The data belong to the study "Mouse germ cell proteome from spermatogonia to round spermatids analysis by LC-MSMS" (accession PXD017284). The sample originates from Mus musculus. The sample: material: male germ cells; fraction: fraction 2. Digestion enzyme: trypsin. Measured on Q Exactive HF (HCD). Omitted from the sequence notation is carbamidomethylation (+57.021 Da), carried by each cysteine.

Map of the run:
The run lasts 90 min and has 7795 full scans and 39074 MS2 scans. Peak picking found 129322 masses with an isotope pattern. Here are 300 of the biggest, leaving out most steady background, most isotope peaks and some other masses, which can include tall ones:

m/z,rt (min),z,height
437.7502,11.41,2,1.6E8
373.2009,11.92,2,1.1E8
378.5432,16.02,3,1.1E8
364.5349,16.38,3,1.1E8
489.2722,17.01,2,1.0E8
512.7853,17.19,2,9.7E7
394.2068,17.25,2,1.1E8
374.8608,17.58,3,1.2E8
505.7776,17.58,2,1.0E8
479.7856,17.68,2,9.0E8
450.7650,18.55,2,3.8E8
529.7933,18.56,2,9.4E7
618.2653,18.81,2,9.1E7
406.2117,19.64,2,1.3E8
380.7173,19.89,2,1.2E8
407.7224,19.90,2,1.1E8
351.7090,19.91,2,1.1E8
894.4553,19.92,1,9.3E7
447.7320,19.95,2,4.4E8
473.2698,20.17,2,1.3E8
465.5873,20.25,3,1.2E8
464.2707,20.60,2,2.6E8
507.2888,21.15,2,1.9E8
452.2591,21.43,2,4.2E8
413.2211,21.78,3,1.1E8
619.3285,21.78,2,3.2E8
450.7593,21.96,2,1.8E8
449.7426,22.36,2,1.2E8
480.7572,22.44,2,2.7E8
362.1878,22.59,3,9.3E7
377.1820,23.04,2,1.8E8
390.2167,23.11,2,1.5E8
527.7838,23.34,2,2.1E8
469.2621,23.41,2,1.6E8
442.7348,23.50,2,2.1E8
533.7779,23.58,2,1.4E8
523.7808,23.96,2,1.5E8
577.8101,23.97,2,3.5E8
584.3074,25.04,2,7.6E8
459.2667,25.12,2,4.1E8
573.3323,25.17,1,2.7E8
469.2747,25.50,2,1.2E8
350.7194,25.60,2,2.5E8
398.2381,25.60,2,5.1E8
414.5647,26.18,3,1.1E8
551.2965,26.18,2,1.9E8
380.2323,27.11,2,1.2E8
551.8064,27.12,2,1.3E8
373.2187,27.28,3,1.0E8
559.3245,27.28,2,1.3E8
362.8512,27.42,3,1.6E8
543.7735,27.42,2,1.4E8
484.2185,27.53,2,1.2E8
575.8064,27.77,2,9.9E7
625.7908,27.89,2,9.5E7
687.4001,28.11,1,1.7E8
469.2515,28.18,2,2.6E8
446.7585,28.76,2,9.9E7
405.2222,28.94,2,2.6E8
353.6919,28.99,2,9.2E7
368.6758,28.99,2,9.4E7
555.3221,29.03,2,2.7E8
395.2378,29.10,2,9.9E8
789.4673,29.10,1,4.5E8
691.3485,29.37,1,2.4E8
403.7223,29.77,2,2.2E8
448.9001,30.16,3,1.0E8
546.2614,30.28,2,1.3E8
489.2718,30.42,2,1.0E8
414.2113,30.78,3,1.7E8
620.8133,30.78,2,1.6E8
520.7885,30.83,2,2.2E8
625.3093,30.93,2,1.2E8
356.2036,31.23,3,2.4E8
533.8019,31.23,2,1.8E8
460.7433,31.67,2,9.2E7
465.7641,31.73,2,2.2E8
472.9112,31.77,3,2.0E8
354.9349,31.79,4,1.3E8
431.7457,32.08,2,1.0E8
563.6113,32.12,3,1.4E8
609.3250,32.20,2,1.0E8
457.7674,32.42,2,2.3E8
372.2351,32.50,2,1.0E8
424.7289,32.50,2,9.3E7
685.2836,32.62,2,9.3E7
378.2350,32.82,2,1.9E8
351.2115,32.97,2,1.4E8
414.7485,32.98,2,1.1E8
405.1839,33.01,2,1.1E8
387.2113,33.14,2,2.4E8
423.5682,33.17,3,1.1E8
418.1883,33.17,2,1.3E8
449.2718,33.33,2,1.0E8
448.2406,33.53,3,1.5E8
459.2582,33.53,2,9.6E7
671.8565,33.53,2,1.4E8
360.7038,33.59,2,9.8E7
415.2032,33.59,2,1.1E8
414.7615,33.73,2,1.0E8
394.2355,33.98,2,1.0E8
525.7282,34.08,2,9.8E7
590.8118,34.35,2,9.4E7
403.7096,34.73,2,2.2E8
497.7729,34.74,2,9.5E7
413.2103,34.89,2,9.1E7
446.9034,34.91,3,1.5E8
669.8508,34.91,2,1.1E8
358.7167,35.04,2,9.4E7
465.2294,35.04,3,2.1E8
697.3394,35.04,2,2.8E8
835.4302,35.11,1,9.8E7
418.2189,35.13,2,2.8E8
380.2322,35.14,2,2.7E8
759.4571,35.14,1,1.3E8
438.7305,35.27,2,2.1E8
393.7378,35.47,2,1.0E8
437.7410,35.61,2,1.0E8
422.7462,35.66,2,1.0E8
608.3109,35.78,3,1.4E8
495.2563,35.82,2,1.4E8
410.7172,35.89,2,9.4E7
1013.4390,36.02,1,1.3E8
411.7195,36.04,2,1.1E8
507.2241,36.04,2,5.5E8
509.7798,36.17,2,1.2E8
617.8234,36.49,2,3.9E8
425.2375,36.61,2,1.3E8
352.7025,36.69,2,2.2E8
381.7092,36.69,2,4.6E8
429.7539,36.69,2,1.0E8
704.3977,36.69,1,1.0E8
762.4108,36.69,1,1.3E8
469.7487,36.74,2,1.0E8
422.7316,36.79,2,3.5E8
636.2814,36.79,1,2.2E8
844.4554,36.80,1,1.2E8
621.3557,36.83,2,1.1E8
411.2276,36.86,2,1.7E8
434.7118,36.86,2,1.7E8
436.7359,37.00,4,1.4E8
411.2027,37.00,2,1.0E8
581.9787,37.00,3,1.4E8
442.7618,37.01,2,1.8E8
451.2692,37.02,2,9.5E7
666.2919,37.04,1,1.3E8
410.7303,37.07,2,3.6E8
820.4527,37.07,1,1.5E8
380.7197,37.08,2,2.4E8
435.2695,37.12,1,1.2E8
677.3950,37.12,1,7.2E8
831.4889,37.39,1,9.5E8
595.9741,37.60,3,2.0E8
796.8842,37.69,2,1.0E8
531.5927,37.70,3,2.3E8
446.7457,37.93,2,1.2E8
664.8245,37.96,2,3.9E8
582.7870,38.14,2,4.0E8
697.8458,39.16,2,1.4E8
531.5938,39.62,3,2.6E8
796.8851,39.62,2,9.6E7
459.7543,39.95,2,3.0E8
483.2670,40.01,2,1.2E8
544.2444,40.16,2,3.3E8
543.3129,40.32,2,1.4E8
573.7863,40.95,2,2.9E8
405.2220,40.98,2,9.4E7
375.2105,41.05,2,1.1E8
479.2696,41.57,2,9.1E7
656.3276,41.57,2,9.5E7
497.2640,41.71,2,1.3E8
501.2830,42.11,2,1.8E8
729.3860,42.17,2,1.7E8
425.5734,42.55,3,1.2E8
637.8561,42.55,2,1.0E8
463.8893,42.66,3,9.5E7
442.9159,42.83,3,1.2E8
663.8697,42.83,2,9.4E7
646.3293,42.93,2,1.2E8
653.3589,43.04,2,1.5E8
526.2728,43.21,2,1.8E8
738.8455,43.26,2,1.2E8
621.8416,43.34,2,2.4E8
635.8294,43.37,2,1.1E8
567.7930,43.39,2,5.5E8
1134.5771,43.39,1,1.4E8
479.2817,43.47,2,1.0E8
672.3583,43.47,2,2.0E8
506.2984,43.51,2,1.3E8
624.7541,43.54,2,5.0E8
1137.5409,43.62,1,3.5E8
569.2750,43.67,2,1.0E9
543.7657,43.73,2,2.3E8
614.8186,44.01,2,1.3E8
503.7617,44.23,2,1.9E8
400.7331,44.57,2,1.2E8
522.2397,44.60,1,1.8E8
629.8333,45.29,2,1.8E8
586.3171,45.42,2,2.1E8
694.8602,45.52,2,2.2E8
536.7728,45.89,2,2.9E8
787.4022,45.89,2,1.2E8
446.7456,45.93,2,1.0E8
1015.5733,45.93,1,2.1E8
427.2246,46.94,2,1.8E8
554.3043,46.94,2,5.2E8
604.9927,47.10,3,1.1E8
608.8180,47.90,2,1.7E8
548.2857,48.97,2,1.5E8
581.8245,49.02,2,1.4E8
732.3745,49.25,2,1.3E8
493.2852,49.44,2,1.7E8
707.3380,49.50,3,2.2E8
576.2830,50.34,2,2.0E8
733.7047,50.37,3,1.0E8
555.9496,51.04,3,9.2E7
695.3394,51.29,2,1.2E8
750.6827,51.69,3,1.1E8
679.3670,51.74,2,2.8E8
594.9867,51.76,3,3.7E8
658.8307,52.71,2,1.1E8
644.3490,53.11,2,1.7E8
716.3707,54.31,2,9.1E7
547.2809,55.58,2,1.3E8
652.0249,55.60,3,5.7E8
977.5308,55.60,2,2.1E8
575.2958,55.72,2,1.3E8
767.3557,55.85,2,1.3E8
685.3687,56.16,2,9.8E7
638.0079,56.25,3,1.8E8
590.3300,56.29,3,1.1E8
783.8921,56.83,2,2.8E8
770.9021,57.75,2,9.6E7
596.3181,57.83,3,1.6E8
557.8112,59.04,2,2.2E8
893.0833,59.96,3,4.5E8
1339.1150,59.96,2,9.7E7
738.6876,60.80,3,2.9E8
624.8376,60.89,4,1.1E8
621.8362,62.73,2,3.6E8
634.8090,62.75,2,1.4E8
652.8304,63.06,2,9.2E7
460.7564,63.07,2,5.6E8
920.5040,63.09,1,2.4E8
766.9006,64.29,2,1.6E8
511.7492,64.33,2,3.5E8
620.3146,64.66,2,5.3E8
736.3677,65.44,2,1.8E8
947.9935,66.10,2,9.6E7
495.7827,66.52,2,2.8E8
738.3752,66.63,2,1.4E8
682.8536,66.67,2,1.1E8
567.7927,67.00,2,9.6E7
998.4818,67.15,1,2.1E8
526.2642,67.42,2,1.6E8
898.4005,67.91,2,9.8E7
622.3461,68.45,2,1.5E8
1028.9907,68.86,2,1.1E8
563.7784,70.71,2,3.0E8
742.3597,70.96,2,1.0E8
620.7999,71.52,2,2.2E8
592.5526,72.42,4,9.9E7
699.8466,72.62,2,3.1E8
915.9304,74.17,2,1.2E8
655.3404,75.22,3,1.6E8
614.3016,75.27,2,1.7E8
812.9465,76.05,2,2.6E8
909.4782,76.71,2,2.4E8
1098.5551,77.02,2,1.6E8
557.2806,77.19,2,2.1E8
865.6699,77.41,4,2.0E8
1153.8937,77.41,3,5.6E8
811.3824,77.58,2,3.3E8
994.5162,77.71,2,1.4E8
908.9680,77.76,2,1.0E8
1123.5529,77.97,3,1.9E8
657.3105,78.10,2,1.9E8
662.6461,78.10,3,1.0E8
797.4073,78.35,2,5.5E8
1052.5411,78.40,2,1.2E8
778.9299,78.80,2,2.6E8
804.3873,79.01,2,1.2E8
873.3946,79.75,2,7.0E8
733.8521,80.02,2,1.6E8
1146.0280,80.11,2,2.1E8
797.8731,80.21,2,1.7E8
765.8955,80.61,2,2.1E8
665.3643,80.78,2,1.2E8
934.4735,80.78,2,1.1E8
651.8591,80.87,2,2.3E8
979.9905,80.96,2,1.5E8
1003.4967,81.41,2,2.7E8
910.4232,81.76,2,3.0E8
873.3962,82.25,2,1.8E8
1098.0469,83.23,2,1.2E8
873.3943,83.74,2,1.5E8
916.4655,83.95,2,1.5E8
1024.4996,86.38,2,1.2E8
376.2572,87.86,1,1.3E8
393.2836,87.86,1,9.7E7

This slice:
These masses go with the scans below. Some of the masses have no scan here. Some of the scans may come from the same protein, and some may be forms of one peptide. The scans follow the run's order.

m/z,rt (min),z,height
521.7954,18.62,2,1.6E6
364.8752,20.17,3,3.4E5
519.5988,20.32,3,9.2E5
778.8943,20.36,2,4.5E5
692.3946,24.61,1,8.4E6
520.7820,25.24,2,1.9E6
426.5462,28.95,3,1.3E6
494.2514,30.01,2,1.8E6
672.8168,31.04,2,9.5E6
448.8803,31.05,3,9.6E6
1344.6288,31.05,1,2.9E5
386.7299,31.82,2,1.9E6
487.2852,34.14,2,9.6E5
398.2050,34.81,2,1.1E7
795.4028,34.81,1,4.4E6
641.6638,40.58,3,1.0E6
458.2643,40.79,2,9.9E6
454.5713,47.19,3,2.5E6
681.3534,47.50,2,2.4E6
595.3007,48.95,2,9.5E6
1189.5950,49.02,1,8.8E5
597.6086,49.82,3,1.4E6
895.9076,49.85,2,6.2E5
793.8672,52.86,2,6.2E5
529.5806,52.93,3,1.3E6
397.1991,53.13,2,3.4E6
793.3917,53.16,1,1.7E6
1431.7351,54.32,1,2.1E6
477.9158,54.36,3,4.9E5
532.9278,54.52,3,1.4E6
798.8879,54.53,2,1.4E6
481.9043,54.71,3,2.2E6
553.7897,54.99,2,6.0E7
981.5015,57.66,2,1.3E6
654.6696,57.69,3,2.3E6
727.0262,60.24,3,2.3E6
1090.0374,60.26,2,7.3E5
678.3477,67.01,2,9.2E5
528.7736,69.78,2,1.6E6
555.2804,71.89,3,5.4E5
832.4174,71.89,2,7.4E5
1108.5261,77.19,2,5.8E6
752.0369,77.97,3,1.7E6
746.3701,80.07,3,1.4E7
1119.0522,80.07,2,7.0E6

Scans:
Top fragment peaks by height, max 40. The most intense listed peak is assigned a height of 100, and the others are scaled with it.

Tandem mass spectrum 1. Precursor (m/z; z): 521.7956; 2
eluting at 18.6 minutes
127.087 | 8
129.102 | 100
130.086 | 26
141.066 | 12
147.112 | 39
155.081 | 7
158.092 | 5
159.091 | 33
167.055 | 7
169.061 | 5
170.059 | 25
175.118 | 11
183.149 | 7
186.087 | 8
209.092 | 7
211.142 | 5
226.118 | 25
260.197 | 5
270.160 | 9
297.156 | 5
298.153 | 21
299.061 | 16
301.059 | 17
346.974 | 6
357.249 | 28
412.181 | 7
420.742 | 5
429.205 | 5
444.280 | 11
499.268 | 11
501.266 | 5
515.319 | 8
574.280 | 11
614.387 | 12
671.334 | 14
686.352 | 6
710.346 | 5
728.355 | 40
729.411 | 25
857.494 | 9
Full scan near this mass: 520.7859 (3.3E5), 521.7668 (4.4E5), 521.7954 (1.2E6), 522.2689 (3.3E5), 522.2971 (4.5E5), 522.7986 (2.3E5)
Identified fragments: y1 +K at 147.112, y2 +L at 260.197, y3 +P at 357.249, y4 +S at 444.280, y5 +A at 515.319, y6 +V at 614.387, y7 +D at 729.411, y8 +K at 857.494, b2 +AN at 186.087, b4 +KD at 429.205, b7 +VAS at 686.352, y1-H2O at 129.102, y1-NH3 at 130.086, y8-NH3++ at 420.742, b2-NH3 at 169.061, b3-NH3 at 297.156, b4-NH3 at 412.181, a2 at 158.092
Possible sequences:
1. ANKDVASPLK (prob. 99%)

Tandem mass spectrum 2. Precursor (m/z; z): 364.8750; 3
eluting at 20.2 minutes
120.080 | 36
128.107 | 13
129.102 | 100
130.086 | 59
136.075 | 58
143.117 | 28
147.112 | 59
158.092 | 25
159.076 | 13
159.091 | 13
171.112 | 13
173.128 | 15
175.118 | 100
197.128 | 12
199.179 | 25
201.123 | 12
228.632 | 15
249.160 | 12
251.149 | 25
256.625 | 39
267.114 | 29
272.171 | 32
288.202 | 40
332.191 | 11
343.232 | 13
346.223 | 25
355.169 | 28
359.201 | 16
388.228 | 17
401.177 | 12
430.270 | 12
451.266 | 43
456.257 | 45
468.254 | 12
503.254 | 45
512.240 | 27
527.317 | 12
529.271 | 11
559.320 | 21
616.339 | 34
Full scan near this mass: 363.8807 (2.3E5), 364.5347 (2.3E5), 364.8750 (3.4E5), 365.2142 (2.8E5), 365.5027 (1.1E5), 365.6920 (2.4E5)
Identified fragments: y1 +R at 175.118, y2 +I at 288.202, y3 +Y at 451.266, b4 at 529.271, y1-NH3 at 158.092, b4-NH3 at 512.240, b4-NH3++ at 256.625, precursor-NH3+++ at 359.201, internal RED at 401.177, imm(Y) at 136.075
Possible sequences:
1. KREDIYIR (prob. 98%)

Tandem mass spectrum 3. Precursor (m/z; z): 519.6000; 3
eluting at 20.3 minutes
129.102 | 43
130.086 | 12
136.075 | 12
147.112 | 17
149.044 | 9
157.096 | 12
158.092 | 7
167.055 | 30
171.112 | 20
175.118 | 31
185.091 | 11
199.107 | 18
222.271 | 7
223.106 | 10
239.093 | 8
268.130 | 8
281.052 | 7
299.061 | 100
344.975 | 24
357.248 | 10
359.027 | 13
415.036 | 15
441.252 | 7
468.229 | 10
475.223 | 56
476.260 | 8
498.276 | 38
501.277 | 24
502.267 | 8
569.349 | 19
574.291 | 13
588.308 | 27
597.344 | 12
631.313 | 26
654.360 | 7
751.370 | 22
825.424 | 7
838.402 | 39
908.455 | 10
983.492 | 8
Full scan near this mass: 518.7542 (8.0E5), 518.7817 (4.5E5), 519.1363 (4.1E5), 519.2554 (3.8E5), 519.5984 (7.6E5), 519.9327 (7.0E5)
Identified fragments: y1 +R at 175.118, y5 at 475.223, y6 +V at 574.291, y7 +G at 631.313, b5 at 441.252, b6 +G at 498.276, b7 +V at 597.344, b8 +G at 654.360, b11 +GGG at 825.424, b13 +TG at 983.492, y1-NH3 at 158.092, b10-NH3 at 751.370, b12-H2O at 908.455, a7 at 569.349
Possible sequences:
1. RGAGVGVGGGGTGVGGGER (prob. 99%)

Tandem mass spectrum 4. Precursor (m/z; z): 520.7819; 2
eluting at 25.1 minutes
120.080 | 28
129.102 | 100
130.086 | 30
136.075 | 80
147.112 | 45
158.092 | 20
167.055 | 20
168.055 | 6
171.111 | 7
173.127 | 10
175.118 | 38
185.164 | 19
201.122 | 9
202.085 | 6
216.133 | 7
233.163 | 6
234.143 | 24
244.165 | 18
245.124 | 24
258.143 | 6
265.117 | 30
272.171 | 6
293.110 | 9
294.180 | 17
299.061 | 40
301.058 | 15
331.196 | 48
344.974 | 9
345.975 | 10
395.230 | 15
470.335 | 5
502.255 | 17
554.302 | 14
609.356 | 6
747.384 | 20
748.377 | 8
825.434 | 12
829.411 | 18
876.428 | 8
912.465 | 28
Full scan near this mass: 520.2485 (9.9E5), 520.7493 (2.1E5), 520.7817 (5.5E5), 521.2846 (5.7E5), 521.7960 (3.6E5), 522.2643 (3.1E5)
Identified fragments: y1 +K at 147.112, y2 +F at 294.180, y3 +T at 395.230, y5 +TL at 609.356, y7 +SE at 825.434, y8 +S at 912.465, b2 +KS at 216.133, b7 at 747.384, y1-H2O at 129.102, y1-NH3 at 130.086, imm(F) at 120.080
Possible sequences:
1. KSSETLTFK (prob. 99%)

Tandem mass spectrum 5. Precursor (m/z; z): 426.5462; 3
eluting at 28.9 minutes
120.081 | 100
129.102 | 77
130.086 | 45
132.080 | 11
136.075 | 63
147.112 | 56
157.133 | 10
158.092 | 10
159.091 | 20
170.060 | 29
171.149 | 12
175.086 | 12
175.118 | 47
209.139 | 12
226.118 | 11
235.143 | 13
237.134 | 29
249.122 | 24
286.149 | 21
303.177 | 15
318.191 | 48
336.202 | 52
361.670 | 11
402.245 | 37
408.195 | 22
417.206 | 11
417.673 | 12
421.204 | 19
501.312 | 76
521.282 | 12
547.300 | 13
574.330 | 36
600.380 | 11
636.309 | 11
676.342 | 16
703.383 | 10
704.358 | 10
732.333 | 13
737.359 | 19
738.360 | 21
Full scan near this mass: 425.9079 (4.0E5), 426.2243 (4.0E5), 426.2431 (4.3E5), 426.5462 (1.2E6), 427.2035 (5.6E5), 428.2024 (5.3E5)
Identified fragments: y1 +K at 147.112, b6 at 732.333, y1-H2O at 129.102, y1-NH3 at 130.086, imm(Y) at 136.075
Possible sequences:
1. MDRELSHYVK (prob. 60%)

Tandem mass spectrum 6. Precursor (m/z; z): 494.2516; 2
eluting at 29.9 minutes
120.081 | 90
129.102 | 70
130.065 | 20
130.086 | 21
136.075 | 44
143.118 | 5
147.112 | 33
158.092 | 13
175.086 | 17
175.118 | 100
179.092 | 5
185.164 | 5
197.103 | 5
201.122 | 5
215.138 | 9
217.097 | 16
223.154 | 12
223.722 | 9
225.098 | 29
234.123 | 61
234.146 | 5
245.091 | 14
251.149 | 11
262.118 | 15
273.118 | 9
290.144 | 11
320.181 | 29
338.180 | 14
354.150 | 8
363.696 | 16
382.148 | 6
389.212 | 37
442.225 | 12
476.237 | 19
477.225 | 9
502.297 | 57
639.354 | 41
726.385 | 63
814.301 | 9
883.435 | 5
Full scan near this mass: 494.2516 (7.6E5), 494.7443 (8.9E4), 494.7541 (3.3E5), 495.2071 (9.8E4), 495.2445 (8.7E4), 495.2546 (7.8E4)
Identified fragments: y1 +R at 175.118, y2 +D at 290.144, y3 +V at 389.212, y4 +L at 502.297, y5 +H at 639.354, y5++ at 320.181, y6 +S at 726.385, y6++ at 363.696, b2 +NF at 262.118, y1-NH3 at 158.092, y2-NH3 at 273.118, b2-NH3 at 245.091, a2 at 234.123, internal SH-CO at 197.103, internal HL-CO at 223.154, internal SH at 225.098, internal HL at 251.149, internal SHL at 338.180, imm(F) at 120.081
Possible sequences:
1. NFSHLVDR (prob. 99%)

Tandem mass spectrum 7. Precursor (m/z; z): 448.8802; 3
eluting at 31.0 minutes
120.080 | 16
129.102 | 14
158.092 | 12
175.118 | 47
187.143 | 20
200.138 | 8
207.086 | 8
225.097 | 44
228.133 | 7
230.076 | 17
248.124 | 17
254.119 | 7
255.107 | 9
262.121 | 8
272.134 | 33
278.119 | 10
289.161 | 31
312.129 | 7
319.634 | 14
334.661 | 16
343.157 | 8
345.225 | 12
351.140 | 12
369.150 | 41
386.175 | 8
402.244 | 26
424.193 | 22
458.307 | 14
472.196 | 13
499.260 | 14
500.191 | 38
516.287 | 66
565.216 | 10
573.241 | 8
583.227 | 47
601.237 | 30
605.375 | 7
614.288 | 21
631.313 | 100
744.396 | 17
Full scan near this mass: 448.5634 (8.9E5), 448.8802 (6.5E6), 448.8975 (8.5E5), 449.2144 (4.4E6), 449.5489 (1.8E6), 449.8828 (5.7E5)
Identified fragments: y1 +R at 175.118, y2 +N at 289.161, y3 +I at 402.244, y4 +N at 516.287, y5 +D at 631.313, y6 +L at 744.396, b2 +HS at 225.097, b3 +S at 312.129, b4 +G at 369.150, b5 +M at 500.191, b6 +T at 601.237, b9++ +LDN at 472.196, y1-NH3 at 158.092, y2-NH3 at 272.134, y4-NH3 at 499.260, y5-NH3 at 614.288, b2-H2O at 207.086, b4-H2O at 351.140, b6-H2O at 583.227, a6 at 573.241, internal NI-CO at 200.138, internal NI at 228.133, internal DN at 230.076, internal LDN at 343.157
Possible sequences:
1. HSSGMTLDNINR (prob. 99%)

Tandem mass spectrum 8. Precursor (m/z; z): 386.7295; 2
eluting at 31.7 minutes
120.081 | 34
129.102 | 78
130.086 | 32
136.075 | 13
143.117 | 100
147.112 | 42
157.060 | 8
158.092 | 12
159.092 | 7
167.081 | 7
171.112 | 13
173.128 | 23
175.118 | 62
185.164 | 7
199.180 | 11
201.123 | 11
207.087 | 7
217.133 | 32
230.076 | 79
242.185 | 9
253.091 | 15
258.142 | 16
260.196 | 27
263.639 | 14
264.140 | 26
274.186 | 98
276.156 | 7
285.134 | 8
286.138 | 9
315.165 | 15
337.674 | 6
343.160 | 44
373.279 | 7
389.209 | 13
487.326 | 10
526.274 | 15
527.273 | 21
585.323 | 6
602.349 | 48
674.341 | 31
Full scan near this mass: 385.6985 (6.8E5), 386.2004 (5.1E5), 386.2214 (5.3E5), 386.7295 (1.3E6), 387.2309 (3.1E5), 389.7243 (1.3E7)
Identified fragments: y1 +K at 147.112, y2 +I at 260.196, y4 +QV at 487.326, y5 +D at 602.349, b2 +AV at 171.112, b3 +D at 286.138, y1-H2O at 129.102, y1-NH3 at 130.086, y2-H2O at 242.185, y5-NH3 at 585.323, a2 at 143.117, a3 at 258.142, internal VDQ at 343.160
Possible sequences:
1. AVDQVIK (prob. 65%)

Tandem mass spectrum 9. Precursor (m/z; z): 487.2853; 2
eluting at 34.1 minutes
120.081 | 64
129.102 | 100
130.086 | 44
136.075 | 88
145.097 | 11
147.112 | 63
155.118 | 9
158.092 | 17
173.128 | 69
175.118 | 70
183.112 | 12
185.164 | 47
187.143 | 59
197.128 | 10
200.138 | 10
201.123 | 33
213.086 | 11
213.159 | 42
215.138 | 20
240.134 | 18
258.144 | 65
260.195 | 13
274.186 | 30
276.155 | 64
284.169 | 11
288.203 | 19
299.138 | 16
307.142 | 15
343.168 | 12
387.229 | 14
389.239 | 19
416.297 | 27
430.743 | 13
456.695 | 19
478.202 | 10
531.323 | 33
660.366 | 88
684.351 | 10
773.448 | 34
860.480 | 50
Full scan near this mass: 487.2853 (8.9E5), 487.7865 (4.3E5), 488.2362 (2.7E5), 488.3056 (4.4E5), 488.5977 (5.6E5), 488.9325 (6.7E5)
Identified fragments: y1 +R at 175.118, y2 +I at 288.203, y3 +K at 416.297, y4 +D at 531.323, y5 +E at 660.366, y6 +I at 773.448, y6++ at 387.229, y7 +S at 860.480, y7++ at 430.743, b2 +LS at 201.123, y1-NH3 at 158.092, b2-H2O at 183.112, a2 at 173.128
Possible sequences:
1. LSIEDKIR (prob. 99%)

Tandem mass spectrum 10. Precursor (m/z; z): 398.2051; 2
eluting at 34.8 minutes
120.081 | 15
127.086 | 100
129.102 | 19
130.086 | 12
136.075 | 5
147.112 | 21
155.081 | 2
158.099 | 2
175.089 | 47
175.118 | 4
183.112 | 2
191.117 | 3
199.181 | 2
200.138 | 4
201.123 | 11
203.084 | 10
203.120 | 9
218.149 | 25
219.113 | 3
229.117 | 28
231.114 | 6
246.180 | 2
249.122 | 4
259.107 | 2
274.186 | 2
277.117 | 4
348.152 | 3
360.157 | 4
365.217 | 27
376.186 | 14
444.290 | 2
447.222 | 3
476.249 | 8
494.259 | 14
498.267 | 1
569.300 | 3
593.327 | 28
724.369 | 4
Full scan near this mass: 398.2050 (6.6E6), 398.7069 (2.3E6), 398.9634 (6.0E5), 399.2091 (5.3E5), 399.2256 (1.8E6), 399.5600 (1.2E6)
Identified fragments: y1 +K at 147.112, y2 +A at 218.149, y3 +F at 365.217, y4 +E at 494.259, y5 +V at 593.327, y6 +M at 724.369, b2 +AM at 203.084, y1-H2O at 129.102, y1-NH3 at 130.086, y2-H2O at 200.138, y2-NH3 at 201.123, y4-H2O at 476.249, a2 at 175.089, internal FA-CO at 191.117, internal MV-CO at 203.120, internal FA at 219.113, internal VE at 229.117, internal MV at 231.114, internal EF-CO at 249.122, internal EF-H2O at 259.107, internal EF at 277.117, internal EFA at 348.152, internal MVE at 360.157, internal VEF at 376.186, internal VEFA at 447.222, imm(F) at 120.081
Possible sequences:
1. AMVEFAK (prob. 99%)

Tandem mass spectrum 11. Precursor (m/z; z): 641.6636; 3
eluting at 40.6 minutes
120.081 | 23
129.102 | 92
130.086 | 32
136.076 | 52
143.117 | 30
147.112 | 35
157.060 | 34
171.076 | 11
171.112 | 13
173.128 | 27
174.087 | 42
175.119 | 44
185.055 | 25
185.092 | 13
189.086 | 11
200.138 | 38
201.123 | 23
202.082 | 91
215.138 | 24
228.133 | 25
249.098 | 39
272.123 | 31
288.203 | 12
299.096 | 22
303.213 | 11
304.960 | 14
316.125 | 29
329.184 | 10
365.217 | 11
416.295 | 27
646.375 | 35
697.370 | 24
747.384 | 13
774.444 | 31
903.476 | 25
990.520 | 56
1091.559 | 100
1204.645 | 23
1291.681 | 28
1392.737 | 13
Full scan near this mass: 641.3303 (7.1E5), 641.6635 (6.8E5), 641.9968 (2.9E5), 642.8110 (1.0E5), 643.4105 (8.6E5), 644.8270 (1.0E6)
Identified fragments: y1 +K at 147.112, y2 +R at 303.213, y3 +I at 416.295, y5 +TE at 646.375, y6 +Q at 774.444, y7 +E at 903.476, y8 +S at 990.520, y9 +T at 1091.559, y10 +I at 1204.645, y11 +S at 1291.681, y12 +T at 1392.737, y13++ +T at 747.384, b2 +NS at 202.082, b3 +N at 316.125, y1-H2O at 129.102, y1-NH3 at 130.086, y3-NH3++ at 200.138, b2-NH3 at 185.055, b3-NH3 at 299.096, a2 at 174.087, internal TS-H2O at 171.076, internal SI-CO at 173.128, internal TS at 189.086, internal SI at 201.123, internal LT at 215.138, internal NL at 228.133
Possible sequences:
1. NSNLTTSITSEQTEIRK selected as M+1 (prob. 99%)

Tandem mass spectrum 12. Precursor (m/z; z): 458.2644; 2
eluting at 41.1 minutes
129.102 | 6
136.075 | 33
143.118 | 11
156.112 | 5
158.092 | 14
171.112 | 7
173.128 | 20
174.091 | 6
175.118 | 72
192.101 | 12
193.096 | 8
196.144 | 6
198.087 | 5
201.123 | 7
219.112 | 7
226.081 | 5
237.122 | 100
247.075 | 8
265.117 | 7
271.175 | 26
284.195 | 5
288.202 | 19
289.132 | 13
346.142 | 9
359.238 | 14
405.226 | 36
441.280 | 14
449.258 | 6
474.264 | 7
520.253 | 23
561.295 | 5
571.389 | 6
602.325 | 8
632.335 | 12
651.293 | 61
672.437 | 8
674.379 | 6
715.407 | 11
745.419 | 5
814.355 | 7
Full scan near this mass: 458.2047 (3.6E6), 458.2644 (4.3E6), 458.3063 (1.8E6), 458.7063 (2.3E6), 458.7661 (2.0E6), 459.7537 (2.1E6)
Identified fragments: y1 +R at 175.118, y2 +L at 288.202, y4 +AD at 474.264, y5 +S at 561.295, y6 +L at 674.379, y1-NH3 at 158.092, y2-NH3 at 271.175, precursor-H2O++ at 449.258
Possible sequences:
1. QILSADLR (prob. 70%)
2. GLLSAEVAR (prob. 15%)
Apparently also in the isolation window: TYMDVMR (2+), giving b2 at 265.117, y3 at 405.226, y4 at 520.253, y5 at 651.293, y6 at 814.355

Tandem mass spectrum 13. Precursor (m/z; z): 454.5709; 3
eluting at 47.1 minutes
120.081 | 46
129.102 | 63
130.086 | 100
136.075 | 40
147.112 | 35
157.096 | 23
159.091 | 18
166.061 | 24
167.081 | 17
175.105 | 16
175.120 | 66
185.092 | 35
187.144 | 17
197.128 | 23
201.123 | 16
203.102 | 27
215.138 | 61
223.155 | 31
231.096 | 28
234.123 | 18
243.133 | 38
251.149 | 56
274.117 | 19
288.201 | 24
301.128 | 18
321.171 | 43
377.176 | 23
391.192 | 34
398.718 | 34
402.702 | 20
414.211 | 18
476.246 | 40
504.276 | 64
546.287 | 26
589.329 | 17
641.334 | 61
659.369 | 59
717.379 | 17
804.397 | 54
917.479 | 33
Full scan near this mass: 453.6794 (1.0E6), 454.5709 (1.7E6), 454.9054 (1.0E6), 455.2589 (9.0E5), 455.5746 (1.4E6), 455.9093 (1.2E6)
Identified fragments: y1 +R at 175.120, y3 +SE at 391.192, y4 +L at 504.276, y5 +H at 641.334, y5++ at 321.171, y6 +Y at 804.397, y6++ at 402.702, y7 +L at 917.479, b2 +TT at 203.102, b2-H2O at 185.092, a2 at 175.105, internal LYH at 414.211, imm(Y) at 136.075
Possible sequences:
1. TTEILYHLSER (prob. 99%)

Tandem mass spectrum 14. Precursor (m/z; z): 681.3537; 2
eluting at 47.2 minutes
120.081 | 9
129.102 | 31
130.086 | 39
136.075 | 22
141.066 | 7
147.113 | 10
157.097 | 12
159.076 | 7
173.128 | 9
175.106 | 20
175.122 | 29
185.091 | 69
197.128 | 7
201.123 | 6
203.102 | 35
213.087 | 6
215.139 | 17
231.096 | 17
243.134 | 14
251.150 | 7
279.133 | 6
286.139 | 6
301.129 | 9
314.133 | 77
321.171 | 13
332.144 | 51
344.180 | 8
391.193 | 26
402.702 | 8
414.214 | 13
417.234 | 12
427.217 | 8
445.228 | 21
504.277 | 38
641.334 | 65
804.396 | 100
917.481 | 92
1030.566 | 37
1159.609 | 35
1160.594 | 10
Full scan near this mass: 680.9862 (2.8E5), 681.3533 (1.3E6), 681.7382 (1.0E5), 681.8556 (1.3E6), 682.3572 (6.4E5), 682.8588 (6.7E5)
Same neutral mass as scan 13, in a different charge state and at about the same time. The peaks in common include that scan's b2, y3, y4, y5, y5++, y6, y6++ and y7.
Identified fragments: y3 +SER at 391.193, y4 +L at 504.277, y5 +H at 641.334, y5++ at 321.171, y6 +Y at 804.396, y6++ at 402.702, y7 +L at 917.481, y8 +I at 1030.566, y9 +E at 1159.609, b2 +TT at 203.102, b3 +E at 332.144, b4 +I at 445.228, b2-H2O at 185.091, b3-H2O at 314.133, b4-H2O at 427.217, a2 at 175.106, a4 at 417.234, internal LS-CO at 173.128, internal LS at 201.123, internal TE-H2O at 213.087, internal EI-CO at 215.139, internal TE at 231.096, internal EI at 243.134, internal HL at 251.150, internal YH at 301.129, internal TEI at 344.180, internal LYH at 414.214, imm(Y) at 136.075
Possible sequences:
1. TTEILYHLSER (prob. 99%)

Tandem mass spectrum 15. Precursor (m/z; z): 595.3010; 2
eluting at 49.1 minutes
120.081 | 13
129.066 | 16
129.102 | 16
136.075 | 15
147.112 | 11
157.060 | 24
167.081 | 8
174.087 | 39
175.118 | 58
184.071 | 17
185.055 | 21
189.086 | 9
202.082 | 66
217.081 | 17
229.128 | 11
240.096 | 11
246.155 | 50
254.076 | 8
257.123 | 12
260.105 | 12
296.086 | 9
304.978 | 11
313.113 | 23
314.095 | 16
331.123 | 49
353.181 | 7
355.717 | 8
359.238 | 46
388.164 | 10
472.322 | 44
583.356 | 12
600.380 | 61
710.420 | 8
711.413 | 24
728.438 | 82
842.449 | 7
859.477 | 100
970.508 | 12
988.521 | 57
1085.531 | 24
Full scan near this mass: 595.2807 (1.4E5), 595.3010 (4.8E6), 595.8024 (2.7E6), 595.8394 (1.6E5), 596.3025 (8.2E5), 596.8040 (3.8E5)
Identified fragments: y1 +R at 175.118, y2 +A at 246.155, y3 +L at 359.238, y4 +I at 472.322, y5 +Q at 600.380, y6 +Q at 728.438, y7 +M at 859.477, y8 +E at 988.521, b2 +NS at 202.082, b3 +E at 331.123, y2-NH3 at 229.128, y5-NH3 at 583.356, y6-NH3 at 711.413, y7-NH3 at 842.449, y8-H2O at 970.508, b2-H2O at 184.071, b2-NH3 at 185.055, b3-H2O at 313.113, b3-NH3 at 314.095, a2 at 174.087, internal SE-CO at 189.086, internal SE at 217.081, internal QQ at 257.123, internal MQ at 260.105, internal MQQ at 388.164
Possible sequences:
1. NSEMQQILAR (prob. 99%)

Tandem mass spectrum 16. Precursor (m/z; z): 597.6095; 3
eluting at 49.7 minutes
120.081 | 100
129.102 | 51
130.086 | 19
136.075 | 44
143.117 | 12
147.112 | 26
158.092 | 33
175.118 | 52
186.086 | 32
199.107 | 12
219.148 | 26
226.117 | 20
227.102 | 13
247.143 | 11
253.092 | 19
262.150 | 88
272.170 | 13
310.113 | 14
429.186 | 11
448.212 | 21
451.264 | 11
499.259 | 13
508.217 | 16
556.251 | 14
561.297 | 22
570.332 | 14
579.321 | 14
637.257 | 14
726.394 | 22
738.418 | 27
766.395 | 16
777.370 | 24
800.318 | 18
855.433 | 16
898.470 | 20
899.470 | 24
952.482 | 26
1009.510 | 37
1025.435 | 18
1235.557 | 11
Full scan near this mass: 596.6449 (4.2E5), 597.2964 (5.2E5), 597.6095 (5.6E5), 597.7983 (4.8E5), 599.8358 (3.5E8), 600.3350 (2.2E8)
Identified fragments: y1 +R at 175.118, y2 +S at 262.150, y4 +MN[+0.9840] at 508.217, y5 +E at 637.257, y6 +Y at 800.318, y8 +PQ at 1025.435, y10 +PI at 1235.557, b2 +VF at 247.143, b5 +GDH at 556.251, b7 +PI at 766.395, y1-NH3 at 158.092, a2 at 219.148, internal PQ at 226.117, internal DH at 253.092, internal GDH at 310.113, imm(F) at 120.081, imm(Y) at 136.075
Possible sequences:
1. VFGDHPIPQYEMN[+0.9840]SR (prob. 99%)

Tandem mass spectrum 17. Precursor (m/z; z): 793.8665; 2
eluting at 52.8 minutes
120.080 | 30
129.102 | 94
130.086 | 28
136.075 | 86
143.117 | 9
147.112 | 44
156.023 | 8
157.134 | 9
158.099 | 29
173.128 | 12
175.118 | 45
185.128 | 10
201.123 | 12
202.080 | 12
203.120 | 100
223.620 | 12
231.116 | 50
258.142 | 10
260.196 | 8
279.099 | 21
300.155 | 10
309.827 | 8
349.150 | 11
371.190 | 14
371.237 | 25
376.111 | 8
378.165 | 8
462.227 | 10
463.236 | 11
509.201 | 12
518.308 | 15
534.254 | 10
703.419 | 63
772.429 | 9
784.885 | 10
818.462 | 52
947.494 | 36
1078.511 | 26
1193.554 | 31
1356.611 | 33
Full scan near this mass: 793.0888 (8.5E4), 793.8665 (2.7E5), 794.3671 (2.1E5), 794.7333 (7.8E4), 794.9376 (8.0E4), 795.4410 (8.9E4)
Identified fragments: y1 +R at 175.118, y3 +PV at 371.237, y4 +F at 518.308, y6 +GK at 703.419, y7 +N[+0.9840] at 818.462, y8 +E at 947.494, y9 +M at 1078.511, y10 +D at 1193.554, y11 +Y at 1356.611, b2 +MV at 231.116, b4 +YD at 509.201, a2 at 203.120, internal VYD at 378.165, imm(F) at 120.080, imm(Y) at 136.075
Possible sequences:
1. MVYDMEN[+0.9840]GKFPVR (prob. 98%)

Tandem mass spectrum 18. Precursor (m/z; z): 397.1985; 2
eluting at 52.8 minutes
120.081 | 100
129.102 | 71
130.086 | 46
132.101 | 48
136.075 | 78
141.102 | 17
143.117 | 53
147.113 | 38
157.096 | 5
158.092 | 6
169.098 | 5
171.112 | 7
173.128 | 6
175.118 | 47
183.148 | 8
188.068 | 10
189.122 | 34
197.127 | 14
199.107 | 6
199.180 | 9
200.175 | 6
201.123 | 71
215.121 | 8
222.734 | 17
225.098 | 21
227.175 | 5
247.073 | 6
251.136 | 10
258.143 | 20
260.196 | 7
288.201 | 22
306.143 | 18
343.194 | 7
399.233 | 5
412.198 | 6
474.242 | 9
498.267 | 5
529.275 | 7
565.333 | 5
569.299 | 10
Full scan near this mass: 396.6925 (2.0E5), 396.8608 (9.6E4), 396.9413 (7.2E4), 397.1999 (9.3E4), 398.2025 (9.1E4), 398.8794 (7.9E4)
Identified fragments: y1 +L at 132.101, y2 +G at 189.122, b3 +KVD at 343.194, b4 +M at 474.242, y2-H2O at 171.112, a2 at 200.175
Possible sequences:
1. KVDMMGL (prob. 90%)

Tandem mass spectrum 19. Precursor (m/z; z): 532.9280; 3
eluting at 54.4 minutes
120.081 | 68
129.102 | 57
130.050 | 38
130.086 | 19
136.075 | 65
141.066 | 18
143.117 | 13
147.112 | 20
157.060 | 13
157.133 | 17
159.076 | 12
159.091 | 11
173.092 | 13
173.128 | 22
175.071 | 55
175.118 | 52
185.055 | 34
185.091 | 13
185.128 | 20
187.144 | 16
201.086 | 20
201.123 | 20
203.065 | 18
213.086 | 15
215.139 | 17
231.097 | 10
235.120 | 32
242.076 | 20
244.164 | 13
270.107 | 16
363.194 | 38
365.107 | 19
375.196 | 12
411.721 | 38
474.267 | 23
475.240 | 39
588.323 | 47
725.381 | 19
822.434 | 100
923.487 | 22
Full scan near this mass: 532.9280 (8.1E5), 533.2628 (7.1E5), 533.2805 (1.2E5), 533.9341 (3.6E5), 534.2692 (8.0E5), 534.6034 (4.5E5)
Identified fragments: y1 +R at 175.118, y3 +WN at 475.240, y4 +I at 588.323, y5 +H at 725.381, y5++ at 363.194, y6 +P at 822.434, y6++ at 411.721, y7 +T at 923.487, b2 +DS at 203.065, b2-H2O at 185.055, b3-H2O at 242.076, a2 at 175.071, internal GT-H2O at 141.066, internal AL-CO at 157.133, internal GT at 159.076, internal EA-CO at 173.092, internal AL at 185.128, internal LT-CO at 187.144, internal EA at 201.086, internal TE-H2O at 213.086, internal LT at 215.139, internal TE at 231.097, internal PH at 235.120, imm(W) at 159.091
Possible sequences:
1. DSGTEALTPHIWNR (prob. 99%)

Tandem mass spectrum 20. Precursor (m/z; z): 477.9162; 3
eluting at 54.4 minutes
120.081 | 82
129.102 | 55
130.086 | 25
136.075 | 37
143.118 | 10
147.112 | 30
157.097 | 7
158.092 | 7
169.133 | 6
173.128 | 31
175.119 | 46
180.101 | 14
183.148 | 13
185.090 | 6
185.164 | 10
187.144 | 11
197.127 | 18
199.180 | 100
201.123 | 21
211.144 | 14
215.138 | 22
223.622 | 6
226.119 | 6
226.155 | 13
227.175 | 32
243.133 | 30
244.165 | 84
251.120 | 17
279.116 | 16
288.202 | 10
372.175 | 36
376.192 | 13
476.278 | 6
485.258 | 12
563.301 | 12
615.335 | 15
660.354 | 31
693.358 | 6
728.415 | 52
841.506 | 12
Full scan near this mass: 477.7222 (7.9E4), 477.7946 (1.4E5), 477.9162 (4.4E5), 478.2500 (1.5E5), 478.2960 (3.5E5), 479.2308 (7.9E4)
Identified fragments: y1 +K at 147.112, y5 at 563.301, y6 +P at 660.354, b2 +IT at 215.138, y1-H2O at 129.102, y1-NH3 at 130.086, b2-H2O at 197.127, a2 at 187.144
Possible sequences:
1. ITSPLMEPSSIEK (prob. 90%)

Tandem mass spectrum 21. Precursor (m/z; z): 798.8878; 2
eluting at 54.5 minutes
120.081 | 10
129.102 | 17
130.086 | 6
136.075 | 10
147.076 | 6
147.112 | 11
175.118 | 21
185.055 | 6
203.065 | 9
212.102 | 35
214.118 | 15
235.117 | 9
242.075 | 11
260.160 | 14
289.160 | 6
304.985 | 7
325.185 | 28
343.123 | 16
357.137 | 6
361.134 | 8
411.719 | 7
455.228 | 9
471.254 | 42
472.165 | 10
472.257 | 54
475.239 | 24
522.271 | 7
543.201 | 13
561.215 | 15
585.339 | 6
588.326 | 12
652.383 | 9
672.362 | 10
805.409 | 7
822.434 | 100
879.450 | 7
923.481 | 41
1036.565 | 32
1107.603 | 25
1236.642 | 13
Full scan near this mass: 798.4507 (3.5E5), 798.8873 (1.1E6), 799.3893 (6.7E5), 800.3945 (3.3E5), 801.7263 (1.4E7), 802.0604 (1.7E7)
The same neutral mass as scan 19, in a different charge state and at about the same time. The peaks in common include that scan's b2, y1, y3, y4, y6 and y7.
Identified fragments: y1 +R at 175.118, y2 +N at 289.160, y3 +W at 475.239, y4 +I at 588.326, y6 +PH at 822.434, y7 +T at 923.481, y8 +L at 1036.565, y9 +A at 1107.603, y10 +E at 1236.642, b2 +DS at 203.065, b4 +GT at 361.134, b6 +EA at 561.215, y6-NH3 at 805.409, b2-H2O at 185.055, b3-H2O at 242.075, b4-H2O at 343.123, b5-H2O at 472.165, b6-H2O at 543.201, internal PH at 235.117
Possible sequences:
1. DSGTEALTPHIWNR (prob. 99%)

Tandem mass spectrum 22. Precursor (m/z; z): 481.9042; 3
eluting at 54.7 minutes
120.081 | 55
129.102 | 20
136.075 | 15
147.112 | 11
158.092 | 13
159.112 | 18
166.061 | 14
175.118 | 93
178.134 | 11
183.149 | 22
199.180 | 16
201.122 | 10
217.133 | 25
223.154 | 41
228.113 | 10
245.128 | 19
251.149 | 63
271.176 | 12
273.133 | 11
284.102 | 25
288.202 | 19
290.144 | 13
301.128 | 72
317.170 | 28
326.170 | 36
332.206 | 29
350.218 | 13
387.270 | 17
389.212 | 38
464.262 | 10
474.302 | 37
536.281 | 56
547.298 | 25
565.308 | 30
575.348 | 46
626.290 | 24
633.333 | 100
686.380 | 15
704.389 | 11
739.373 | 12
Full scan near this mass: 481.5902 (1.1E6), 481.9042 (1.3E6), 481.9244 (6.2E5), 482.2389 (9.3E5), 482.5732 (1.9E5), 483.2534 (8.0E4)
Identified fragments: y1 +R at 175.118, y2 +D at 290.144, y3 +V at 389.212, y4 +F at 536.281, y5 +P at 633.333, y5++ at 317.170, b2 +HL at 251.149, b3 +V at 350.218, b5 +GG at 464.262, b6 +T at 565.308, y1-NH3 at 158.092, b3-H2O at 332.206, b6-H2O at 547.298, b12-H2O++ at 626.290, a2 at 223.154, internal PF-CO at 217.133, internal PF at 245.128, imm(F) at 120.081
Possible sequences:
1. HLVGGTMDPFVDR (prob. 99%)

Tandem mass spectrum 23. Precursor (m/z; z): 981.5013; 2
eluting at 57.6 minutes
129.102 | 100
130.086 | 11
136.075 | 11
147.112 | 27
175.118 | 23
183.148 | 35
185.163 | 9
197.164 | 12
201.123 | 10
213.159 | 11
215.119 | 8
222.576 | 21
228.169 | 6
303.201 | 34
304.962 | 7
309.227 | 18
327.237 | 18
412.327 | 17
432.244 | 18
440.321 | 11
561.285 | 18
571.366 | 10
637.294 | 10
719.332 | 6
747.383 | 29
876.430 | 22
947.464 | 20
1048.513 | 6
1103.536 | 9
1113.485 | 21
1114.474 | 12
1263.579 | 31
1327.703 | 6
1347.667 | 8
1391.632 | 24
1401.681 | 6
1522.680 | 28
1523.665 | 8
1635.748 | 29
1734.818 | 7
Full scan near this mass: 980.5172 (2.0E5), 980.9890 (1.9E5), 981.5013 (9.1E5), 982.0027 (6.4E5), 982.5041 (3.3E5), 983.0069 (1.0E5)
Identified fragments: y1 +K at 147.112, y3 +GV at 303.201, y4 +E at 432.244, y5 +E at 561.285, y7 +SV at 747.383, y8 +E at 876.430, y11 +CNI at 1263.579, y12 +Q at 1391.632, y13 +M at 1522.680, y14 +L at 1635.748, y15 +V at 1734.818, b2 +KV at 228.169, b3 +V at 327.237, b4 +L at 440.321, b5 +M at 571.366, y1-H2O at 129.102, y1-NH3 at 130.086, b3-H2O at 309.227, a4 at 412.327, internal VL-CO at 185.163, internal VL at 213.159
Possible sequences:
1. KVVLMQCNIESVEEGVK (prob. 99%)

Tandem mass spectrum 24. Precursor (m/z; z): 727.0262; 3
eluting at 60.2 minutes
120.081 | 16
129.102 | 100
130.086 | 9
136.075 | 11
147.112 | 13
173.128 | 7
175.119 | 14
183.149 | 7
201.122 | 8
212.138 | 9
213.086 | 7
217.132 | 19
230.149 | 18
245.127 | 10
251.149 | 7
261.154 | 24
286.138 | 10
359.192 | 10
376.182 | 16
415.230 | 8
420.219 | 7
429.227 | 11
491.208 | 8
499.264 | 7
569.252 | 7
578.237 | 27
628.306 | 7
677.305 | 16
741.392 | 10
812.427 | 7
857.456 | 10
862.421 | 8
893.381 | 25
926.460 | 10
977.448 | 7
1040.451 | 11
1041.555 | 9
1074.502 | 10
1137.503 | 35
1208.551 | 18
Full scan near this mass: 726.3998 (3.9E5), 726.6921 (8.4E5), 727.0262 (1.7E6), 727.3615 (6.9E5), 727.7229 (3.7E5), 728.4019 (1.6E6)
Identified fragments: y1 +K at 147.112, y3 +GG at 261.154, y4 +D at 376.182, y5 +D at 491.208, y6 +S at 578.237, y7 +V at 677.305, y9 +SE at 893.381, y10 +F at 1040.451, y11 +P at 1137.503, y11++ at 569.252, y12 +A at 1208.551, b2 +TK at 230.149, b3 +E at 359.192, b7 at 857.456, b7++ at 429.227, b9 +LA at 1041.555, y1-H2O at 129.102, y1-NH3 at 130.086, b2-H2O at 212.138, b7-H2O++ at 420.219, internal PF-CO at 217.132, internal PF at 245.127, internal HL at 251.149, internal IFTH at 499.264, imm(F) at 120.081
Possible sequences:
1. TKEIFTHLAPFSEVSDDGGK selected as M+1 (prob. 99%)

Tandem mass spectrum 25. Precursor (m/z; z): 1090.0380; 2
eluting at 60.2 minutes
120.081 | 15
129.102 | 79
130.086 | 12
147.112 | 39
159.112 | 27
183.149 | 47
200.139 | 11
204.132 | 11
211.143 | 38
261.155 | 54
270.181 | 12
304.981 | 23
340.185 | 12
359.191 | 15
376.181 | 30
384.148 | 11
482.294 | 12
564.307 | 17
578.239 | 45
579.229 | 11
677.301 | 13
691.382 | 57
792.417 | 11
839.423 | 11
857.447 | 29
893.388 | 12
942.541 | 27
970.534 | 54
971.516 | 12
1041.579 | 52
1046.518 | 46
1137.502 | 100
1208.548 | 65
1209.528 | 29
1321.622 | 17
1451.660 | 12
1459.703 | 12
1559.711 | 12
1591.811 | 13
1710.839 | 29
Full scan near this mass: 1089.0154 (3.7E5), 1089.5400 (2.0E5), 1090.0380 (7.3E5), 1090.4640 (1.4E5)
Identified fragments: y1 +K at 147.112, y2 +G at 204.132, y3 +G at 261.155, y4 +D at 376.181, y6 +SD at 578.239, y7 +V at 677.301, y9 +SE at 893.388, y11 +PF at 1137.502, y12 +A at 1208.548, y13 +L at 1321.622, y15 +TH at 1559.711, b3 +TKE at 359.191, b7 at 857.447, b8 +L at 970.534, b9 +A at 1041.579, y1-H2O at 129.102, y1-NH3 at 130.086, a8 at 942.541, imm(F) at 120.081
Possible sequences:
1. TKEIFTHLAPFSEVSDDGGK selected as M+1 (prob. 99%)

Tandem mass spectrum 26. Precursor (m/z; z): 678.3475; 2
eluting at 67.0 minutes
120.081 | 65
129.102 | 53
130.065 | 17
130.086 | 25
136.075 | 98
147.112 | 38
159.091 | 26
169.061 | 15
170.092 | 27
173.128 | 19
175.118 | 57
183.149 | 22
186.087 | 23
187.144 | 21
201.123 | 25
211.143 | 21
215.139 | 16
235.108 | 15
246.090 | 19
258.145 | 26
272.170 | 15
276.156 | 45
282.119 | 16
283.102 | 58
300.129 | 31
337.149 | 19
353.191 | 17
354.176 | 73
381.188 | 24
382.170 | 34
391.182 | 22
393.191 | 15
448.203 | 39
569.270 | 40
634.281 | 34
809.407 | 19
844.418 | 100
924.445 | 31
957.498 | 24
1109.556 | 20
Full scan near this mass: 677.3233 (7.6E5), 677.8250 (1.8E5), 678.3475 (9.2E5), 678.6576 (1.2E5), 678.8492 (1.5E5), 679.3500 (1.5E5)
Identified fragments: y1 +K at 147.112, y2 +E at 276.156, y3 +N[+0.9840] at 391.182, y4 +G at 448.203, y5 +W at 634.281, y7 +PL at 844.418, y8 +L at 957.498, b2 +QG at 186.087, b3 +N at 300.129, y1-H2O at 129.102, y1-NH3 at 130.086, y2-H2O at 258.145, b2-NH3 at 169.061, b3-H2O at 282.119, b3-NH3 at 283.102, b4-H2O at 381.188, b4-NH3 at 382.170, internal LP-CO at 183.149, internal LP at 211.143, internal PLWGN[+0.9840] at 569.270, imm(W) at 159.091
Possible sequences:
1. QGNVLPLWGN[+0.9840]EK (prob. 99%)

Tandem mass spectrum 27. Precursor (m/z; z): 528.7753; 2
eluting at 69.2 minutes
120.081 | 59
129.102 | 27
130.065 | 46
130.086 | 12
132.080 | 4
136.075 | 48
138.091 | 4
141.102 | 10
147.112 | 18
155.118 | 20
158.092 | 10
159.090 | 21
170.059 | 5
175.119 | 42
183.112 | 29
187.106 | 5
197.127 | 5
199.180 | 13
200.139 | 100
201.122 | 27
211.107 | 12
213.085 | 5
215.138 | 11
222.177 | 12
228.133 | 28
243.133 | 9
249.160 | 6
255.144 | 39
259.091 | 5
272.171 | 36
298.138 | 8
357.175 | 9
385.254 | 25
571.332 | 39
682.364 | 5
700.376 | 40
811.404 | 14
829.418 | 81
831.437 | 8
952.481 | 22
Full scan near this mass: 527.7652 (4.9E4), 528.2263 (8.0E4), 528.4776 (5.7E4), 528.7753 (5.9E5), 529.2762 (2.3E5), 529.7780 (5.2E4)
Identified fragments: y1 +R at 175.119, y2 +P at 272.171, y3 +L at 385.254, y4 +W at 571.332, y5 +E at 700.376, y6 +E at 829.418, b2 +NL at 228.133, b3 +E at 357.175, y1-NH3 at 158.092, y2-NH3 at 255.144, y5-H2O at 682.364, y6-H2O at 811.404, b2-NH3 at 211.107, a2 at 200.139, internal LE-CO at 215.138, internal LE at 243.133, internal EE at 259.091, imm(W) at 159.090
Possible sequences:
1. NLEEWLPR (prob. 99%)

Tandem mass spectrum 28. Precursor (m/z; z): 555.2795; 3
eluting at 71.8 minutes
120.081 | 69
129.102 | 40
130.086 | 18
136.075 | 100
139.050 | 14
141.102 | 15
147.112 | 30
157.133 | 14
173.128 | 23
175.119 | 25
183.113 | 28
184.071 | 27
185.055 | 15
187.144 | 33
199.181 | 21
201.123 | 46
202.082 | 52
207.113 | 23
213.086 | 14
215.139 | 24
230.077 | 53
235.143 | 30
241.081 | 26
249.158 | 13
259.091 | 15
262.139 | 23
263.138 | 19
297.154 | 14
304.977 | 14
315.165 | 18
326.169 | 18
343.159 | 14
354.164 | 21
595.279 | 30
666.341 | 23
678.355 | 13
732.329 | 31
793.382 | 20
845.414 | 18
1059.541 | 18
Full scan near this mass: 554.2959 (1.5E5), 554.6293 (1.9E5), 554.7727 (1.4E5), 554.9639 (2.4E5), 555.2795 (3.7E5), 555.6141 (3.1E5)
Identified fragments: y1 +K at 147.112, y2 +D at 262.139, y6 at 732.329, y7 +I at 845.414, y9 +TL at 1059.541, b2 +ND at 230.077, b3 +I at 343.159, y1-H2O at 129.102, y1-NH3 at 130.086, a2 at 202.082, a3 at 315.165, internal VT-CO at 173.128, internal VT-H2O at 183.113, internal TL-CO at 187.144, internal VT at 201.123, internal TL at 215.139, internal YV-CO at 235.143, internal YV at 263.138, imm(F) at 120.081, imm(Y) at 136.075
Possible sequences:
1. NDIYVTLIHGEFDK (prob. 99%)

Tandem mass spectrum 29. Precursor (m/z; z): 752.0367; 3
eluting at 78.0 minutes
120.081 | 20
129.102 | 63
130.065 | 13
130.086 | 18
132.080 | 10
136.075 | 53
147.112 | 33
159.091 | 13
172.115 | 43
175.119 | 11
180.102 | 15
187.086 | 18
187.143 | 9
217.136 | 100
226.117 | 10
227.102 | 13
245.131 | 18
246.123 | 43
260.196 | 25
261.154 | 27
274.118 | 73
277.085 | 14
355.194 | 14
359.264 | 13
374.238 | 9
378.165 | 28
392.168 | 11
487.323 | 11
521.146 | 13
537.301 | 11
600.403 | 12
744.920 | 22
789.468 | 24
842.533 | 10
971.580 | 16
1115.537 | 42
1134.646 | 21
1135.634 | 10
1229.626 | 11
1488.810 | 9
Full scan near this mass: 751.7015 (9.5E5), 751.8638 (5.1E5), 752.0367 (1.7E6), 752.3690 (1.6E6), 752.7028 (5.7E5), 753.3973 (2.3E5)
Identified fragments: y1 +K at 147.112, y2 +I at 260.196, y3 +V at 359.264, y4 +Q at 487.323, y5 +L at 600.403, y7 +EL at 842.533, y8 +E at 971.580, y9 +Y at 1134.646, y12 +PEK at 1488.810, y12++ at 744.920, b2 +ML at 245.131, b3 +M[+15.9949] at 392.168, y1-H2O at 129.102, y1-NH3 at 130.086, a2 at 217.136, internal PE at 227.102, internal M[+15.9949]E at 277.085, internal PEK at 355.194, imm(Y) at 136.075
Possible sequences:
1. MLM[+15.9949]EEDPEKYEELLQVIK selected as M+1 (prob. 98%)

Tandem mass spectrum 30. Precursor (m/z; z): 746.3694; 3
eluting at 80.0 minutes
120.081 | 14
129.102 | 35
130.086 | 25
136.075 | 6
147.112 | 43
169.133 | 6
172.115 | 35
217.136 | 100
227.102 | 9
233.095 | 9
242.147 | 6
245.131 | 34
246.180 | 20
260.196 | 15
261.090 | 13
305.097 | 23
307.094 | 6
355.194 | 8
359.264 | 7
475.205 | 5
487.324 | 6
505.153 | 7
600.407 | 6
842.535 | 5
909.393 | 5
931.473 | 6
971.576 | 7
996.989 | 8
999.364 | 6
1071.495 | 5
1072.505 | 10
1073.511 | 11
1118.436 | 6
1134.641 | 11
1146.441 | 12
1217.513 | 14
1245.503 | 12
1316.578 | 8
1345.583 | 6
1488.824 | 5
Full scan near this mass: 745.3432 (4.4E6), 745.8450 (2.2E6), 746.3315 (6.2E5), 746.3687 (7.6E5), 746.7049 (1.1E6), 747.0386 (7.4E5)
Identified fragments: y1 +K at 147.112, y2 +I at 260.196, y3 +V at 359.264, y4 +Q at 487.324, y5 +L at 600.407, y7 +EL at 842.535, y8 +E at 971.576, y9 +Y at 1134.641, y12 +PEK at 1488.824, y15++ +EED at 931.473, y16++ +M at 996.989, b2 +ML at 245.131, y1-H2O at 129.102, y1-NH3 at 130.086, a2 at 217.136, internal PE at 227.102, internal ME-CO at 233.095, internal ME at 261.090, internal PEK at 355.194, imm(Y) at 136.075
Possible sequences:
1. MLMEEDPEKYEELLQVIK (prob. 99%)

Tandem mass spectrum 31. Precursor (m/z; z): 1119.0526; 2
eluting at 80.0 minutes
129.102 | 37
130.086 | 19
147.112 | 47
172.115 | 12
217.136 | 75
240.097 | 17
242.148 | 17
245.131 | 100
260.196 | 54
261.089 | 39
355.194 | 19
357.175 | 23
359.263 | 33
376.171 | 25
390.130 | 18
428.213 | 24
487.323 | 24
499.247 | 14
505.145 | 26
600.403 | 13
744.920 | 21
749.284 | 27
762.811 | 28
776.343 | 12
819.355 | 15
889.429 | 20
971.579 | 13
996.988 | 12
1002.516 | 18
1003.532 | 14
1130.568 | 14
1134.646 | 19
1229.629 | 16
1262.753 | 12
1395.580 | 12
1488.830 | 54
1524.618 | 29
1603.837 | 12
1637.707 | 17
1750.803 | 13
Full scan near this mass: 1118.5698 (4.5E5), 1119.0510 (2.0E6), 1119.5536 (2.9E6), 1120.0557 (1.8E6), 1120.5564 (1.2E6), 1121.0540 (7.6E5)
Same neutral mass as scan 30, at another charge and at about the same time. The peaks in common include scan 30's y2, y3, y4, y5, y8, y9, y12 and y16++.
Identified fragments: y1 +K at 147.112, y2 +I at 260.196, y3 +V at 359.263, y4 +Q at 487.323, y5 +L at 600.403, y8 +EEL at 971.579, y9 +Y at 1134.646, y12 +PEK at 1488.830, y12++ at 744.920, y13 +D at 1603.837, y16++ +MEE at 996.988, b2 +ML at 245.131, b3 +M at 376.171, b6 +EED at 749.284, b11 at 1395.580, b12 +E at 1524.618, b12++ at 762.811, b13 +L at 1637.707, b13++ at 819.355, b14 +L at 1750.803, y1-H2O at 129.102, y1-NH3 at 130.086, a2 at 217.136, internal LQ at 242.148, internal ME at 261.089, internal PEK at 355.194, internal MEE at 390.130, internal PEKYEE at 776.343
Possible sequences:
1. MLMEEDPEKYEELLQVIK (prob. 99%)

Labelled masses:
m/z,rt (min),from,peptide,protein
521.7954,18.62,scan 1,ANKDVASPLK,Nup188
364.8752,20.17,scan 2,KREDIYIR,Dock5
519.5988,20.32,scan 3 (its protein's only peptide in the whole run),RGAGVGVGGGGTGVGGGER,Otud5 (rests on one peptide)
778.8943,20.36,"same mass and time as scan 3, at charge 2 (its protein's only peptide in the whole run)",RGAGVGVGGGGTGVGGGER,Otud5 (rests on one peptide)
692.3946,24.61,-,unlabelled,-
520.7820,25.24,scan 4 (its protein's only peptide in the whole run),KSSETLTFK,Dmap1 (rests on one peptide)
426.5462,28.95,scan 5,MDRELSHYVK (uncertain),"Nsmce2, if the peptide is right"
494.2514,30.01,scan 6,NFSHLVDR,Dock5
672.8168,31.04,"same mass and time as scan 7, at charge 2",HSSGMTLDNINR,Coq7
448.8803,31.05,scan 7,HSSGMTLDNINR,Coq7
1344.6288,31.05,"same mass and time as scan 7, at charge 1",HSSGMTLDNINR,Coq7
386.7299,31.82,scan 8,AVDQVIK (uncertain),"Pik3c2a, if the peptide is right"
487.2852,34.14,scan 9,LSIEDKIR,Mthfd1
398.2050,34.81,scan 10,AMVEFAK,Nsmce2
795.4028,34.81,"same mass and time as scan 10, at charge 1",AMVEFAK,Nsmce2
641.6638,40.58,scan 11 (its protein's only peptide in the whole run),NSNLTTSITSEQTEIRK selected as M+1,Atf7ip2 (rests on one peptide)
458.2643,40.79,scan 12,QILSADLR (uncertain),-
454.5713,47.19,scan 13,TTEILYHLSER,Haus1
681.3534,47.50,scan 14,TTEILYHLSER,Haus1
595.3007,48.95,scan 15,NSEMQQILAR,Gnl2
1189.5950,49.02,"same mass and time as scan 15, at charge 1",NSEMQQILAR,Gnl2
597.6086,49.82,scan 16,VFGDHPIPQYEMN[+0.9840]SR,Haus1
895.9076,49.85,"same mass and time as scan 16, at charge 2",VFGDHPIPQYEMN[+0.9840]SR,Haus1
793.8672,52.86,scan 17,MVYDMEN[+0.9840]GKFPVR,Ncstn
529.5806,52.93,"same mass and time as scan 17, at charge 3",MVYDMEN[+0.9840]GKFPVR,Ncstn
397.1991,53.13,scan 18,KVDMMGL,Haus1
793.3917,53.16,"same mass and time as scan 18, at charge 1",KVDMMGL,Haus1
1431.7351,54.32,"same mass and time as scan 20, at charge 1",ITSPLMEPSSIEK,Psma5
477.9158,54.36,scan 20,ITSPLMEPSSIEK,Psma5
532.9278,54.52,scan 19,DSGTEALTPHIWNR,Prrc2a
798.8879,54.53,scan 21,DSGTEALTPHIWNR,Prrc2a
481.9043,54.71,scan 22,HLVGGTMDPFVDR,Nup188
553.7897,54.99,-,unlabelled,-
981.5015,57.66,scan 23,KVVLMQCNIESVEEGVK,Nrbp1
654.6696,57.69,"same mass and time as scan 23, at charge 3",KVVLMQCNIESVEEGVK,Nrbp1
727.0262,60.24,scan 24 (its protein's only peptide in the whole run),TKEIFTHLAPFSEVSDDGGK selected as M+1,Dennd10 (rests on one peptide)
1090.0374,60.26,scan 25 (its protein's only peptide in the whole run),TKEIFTHLAPFSEVSDDGGK selected as M+1,Dennd10 (rests on one peptide)
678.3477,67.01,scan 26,QGNVLPLWGN[+0.9840]EK,Prpf38b
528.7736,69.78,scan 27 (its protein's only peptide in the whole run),NLEEWLPR,Nthl1 (rests on one peptide)
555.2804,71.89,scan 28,NDIYVTLIHGEFDK,Dock5
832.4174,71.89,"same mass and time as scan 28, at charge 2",NDIYVTLIHGEFDK,Dock5
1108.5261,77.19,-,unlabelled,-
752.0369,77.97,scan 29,MLM[+15.9949]EEDPEKYEELLQVIK selected as M+1,Coq7
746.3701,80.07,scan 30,MLMEEDPEKYEELLQVIK,Coq7
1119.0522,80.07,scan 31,MLMEEDPEKYEELLQVIK,Coq7

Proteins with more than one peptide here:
- Scans 1 and 22: 2 peptides of Nucleoporin NUP188 (Nup188, Q6ZQH8). These scans cover residues 63-72 and 252-264 of its 1759 residues.
- Scans 2, 6 and 28: 3 peptides of Dedicator of cytokinesis protein 5 (Dock5, B2RY04). These scans cover residues 416-423, 444-457 and 1235-1242 of its 1868 residues.
- Scans 7, 29, 30 and 31: 2 peptides of NADPH-dependent 3-demethoxyubiquinone 3-hydroxylase, mitochondrial (Coq7, P97478). These scans cover residues 35-46 and 155-172 of its 217 residues.
- Scans 13, 14, 16 and 18: 3 peptides of HAUS augmin-like complex subunit 1 (Haus1, Q8BHX1). These scans cover residues 18-43 and 272-278 of its 278 residues.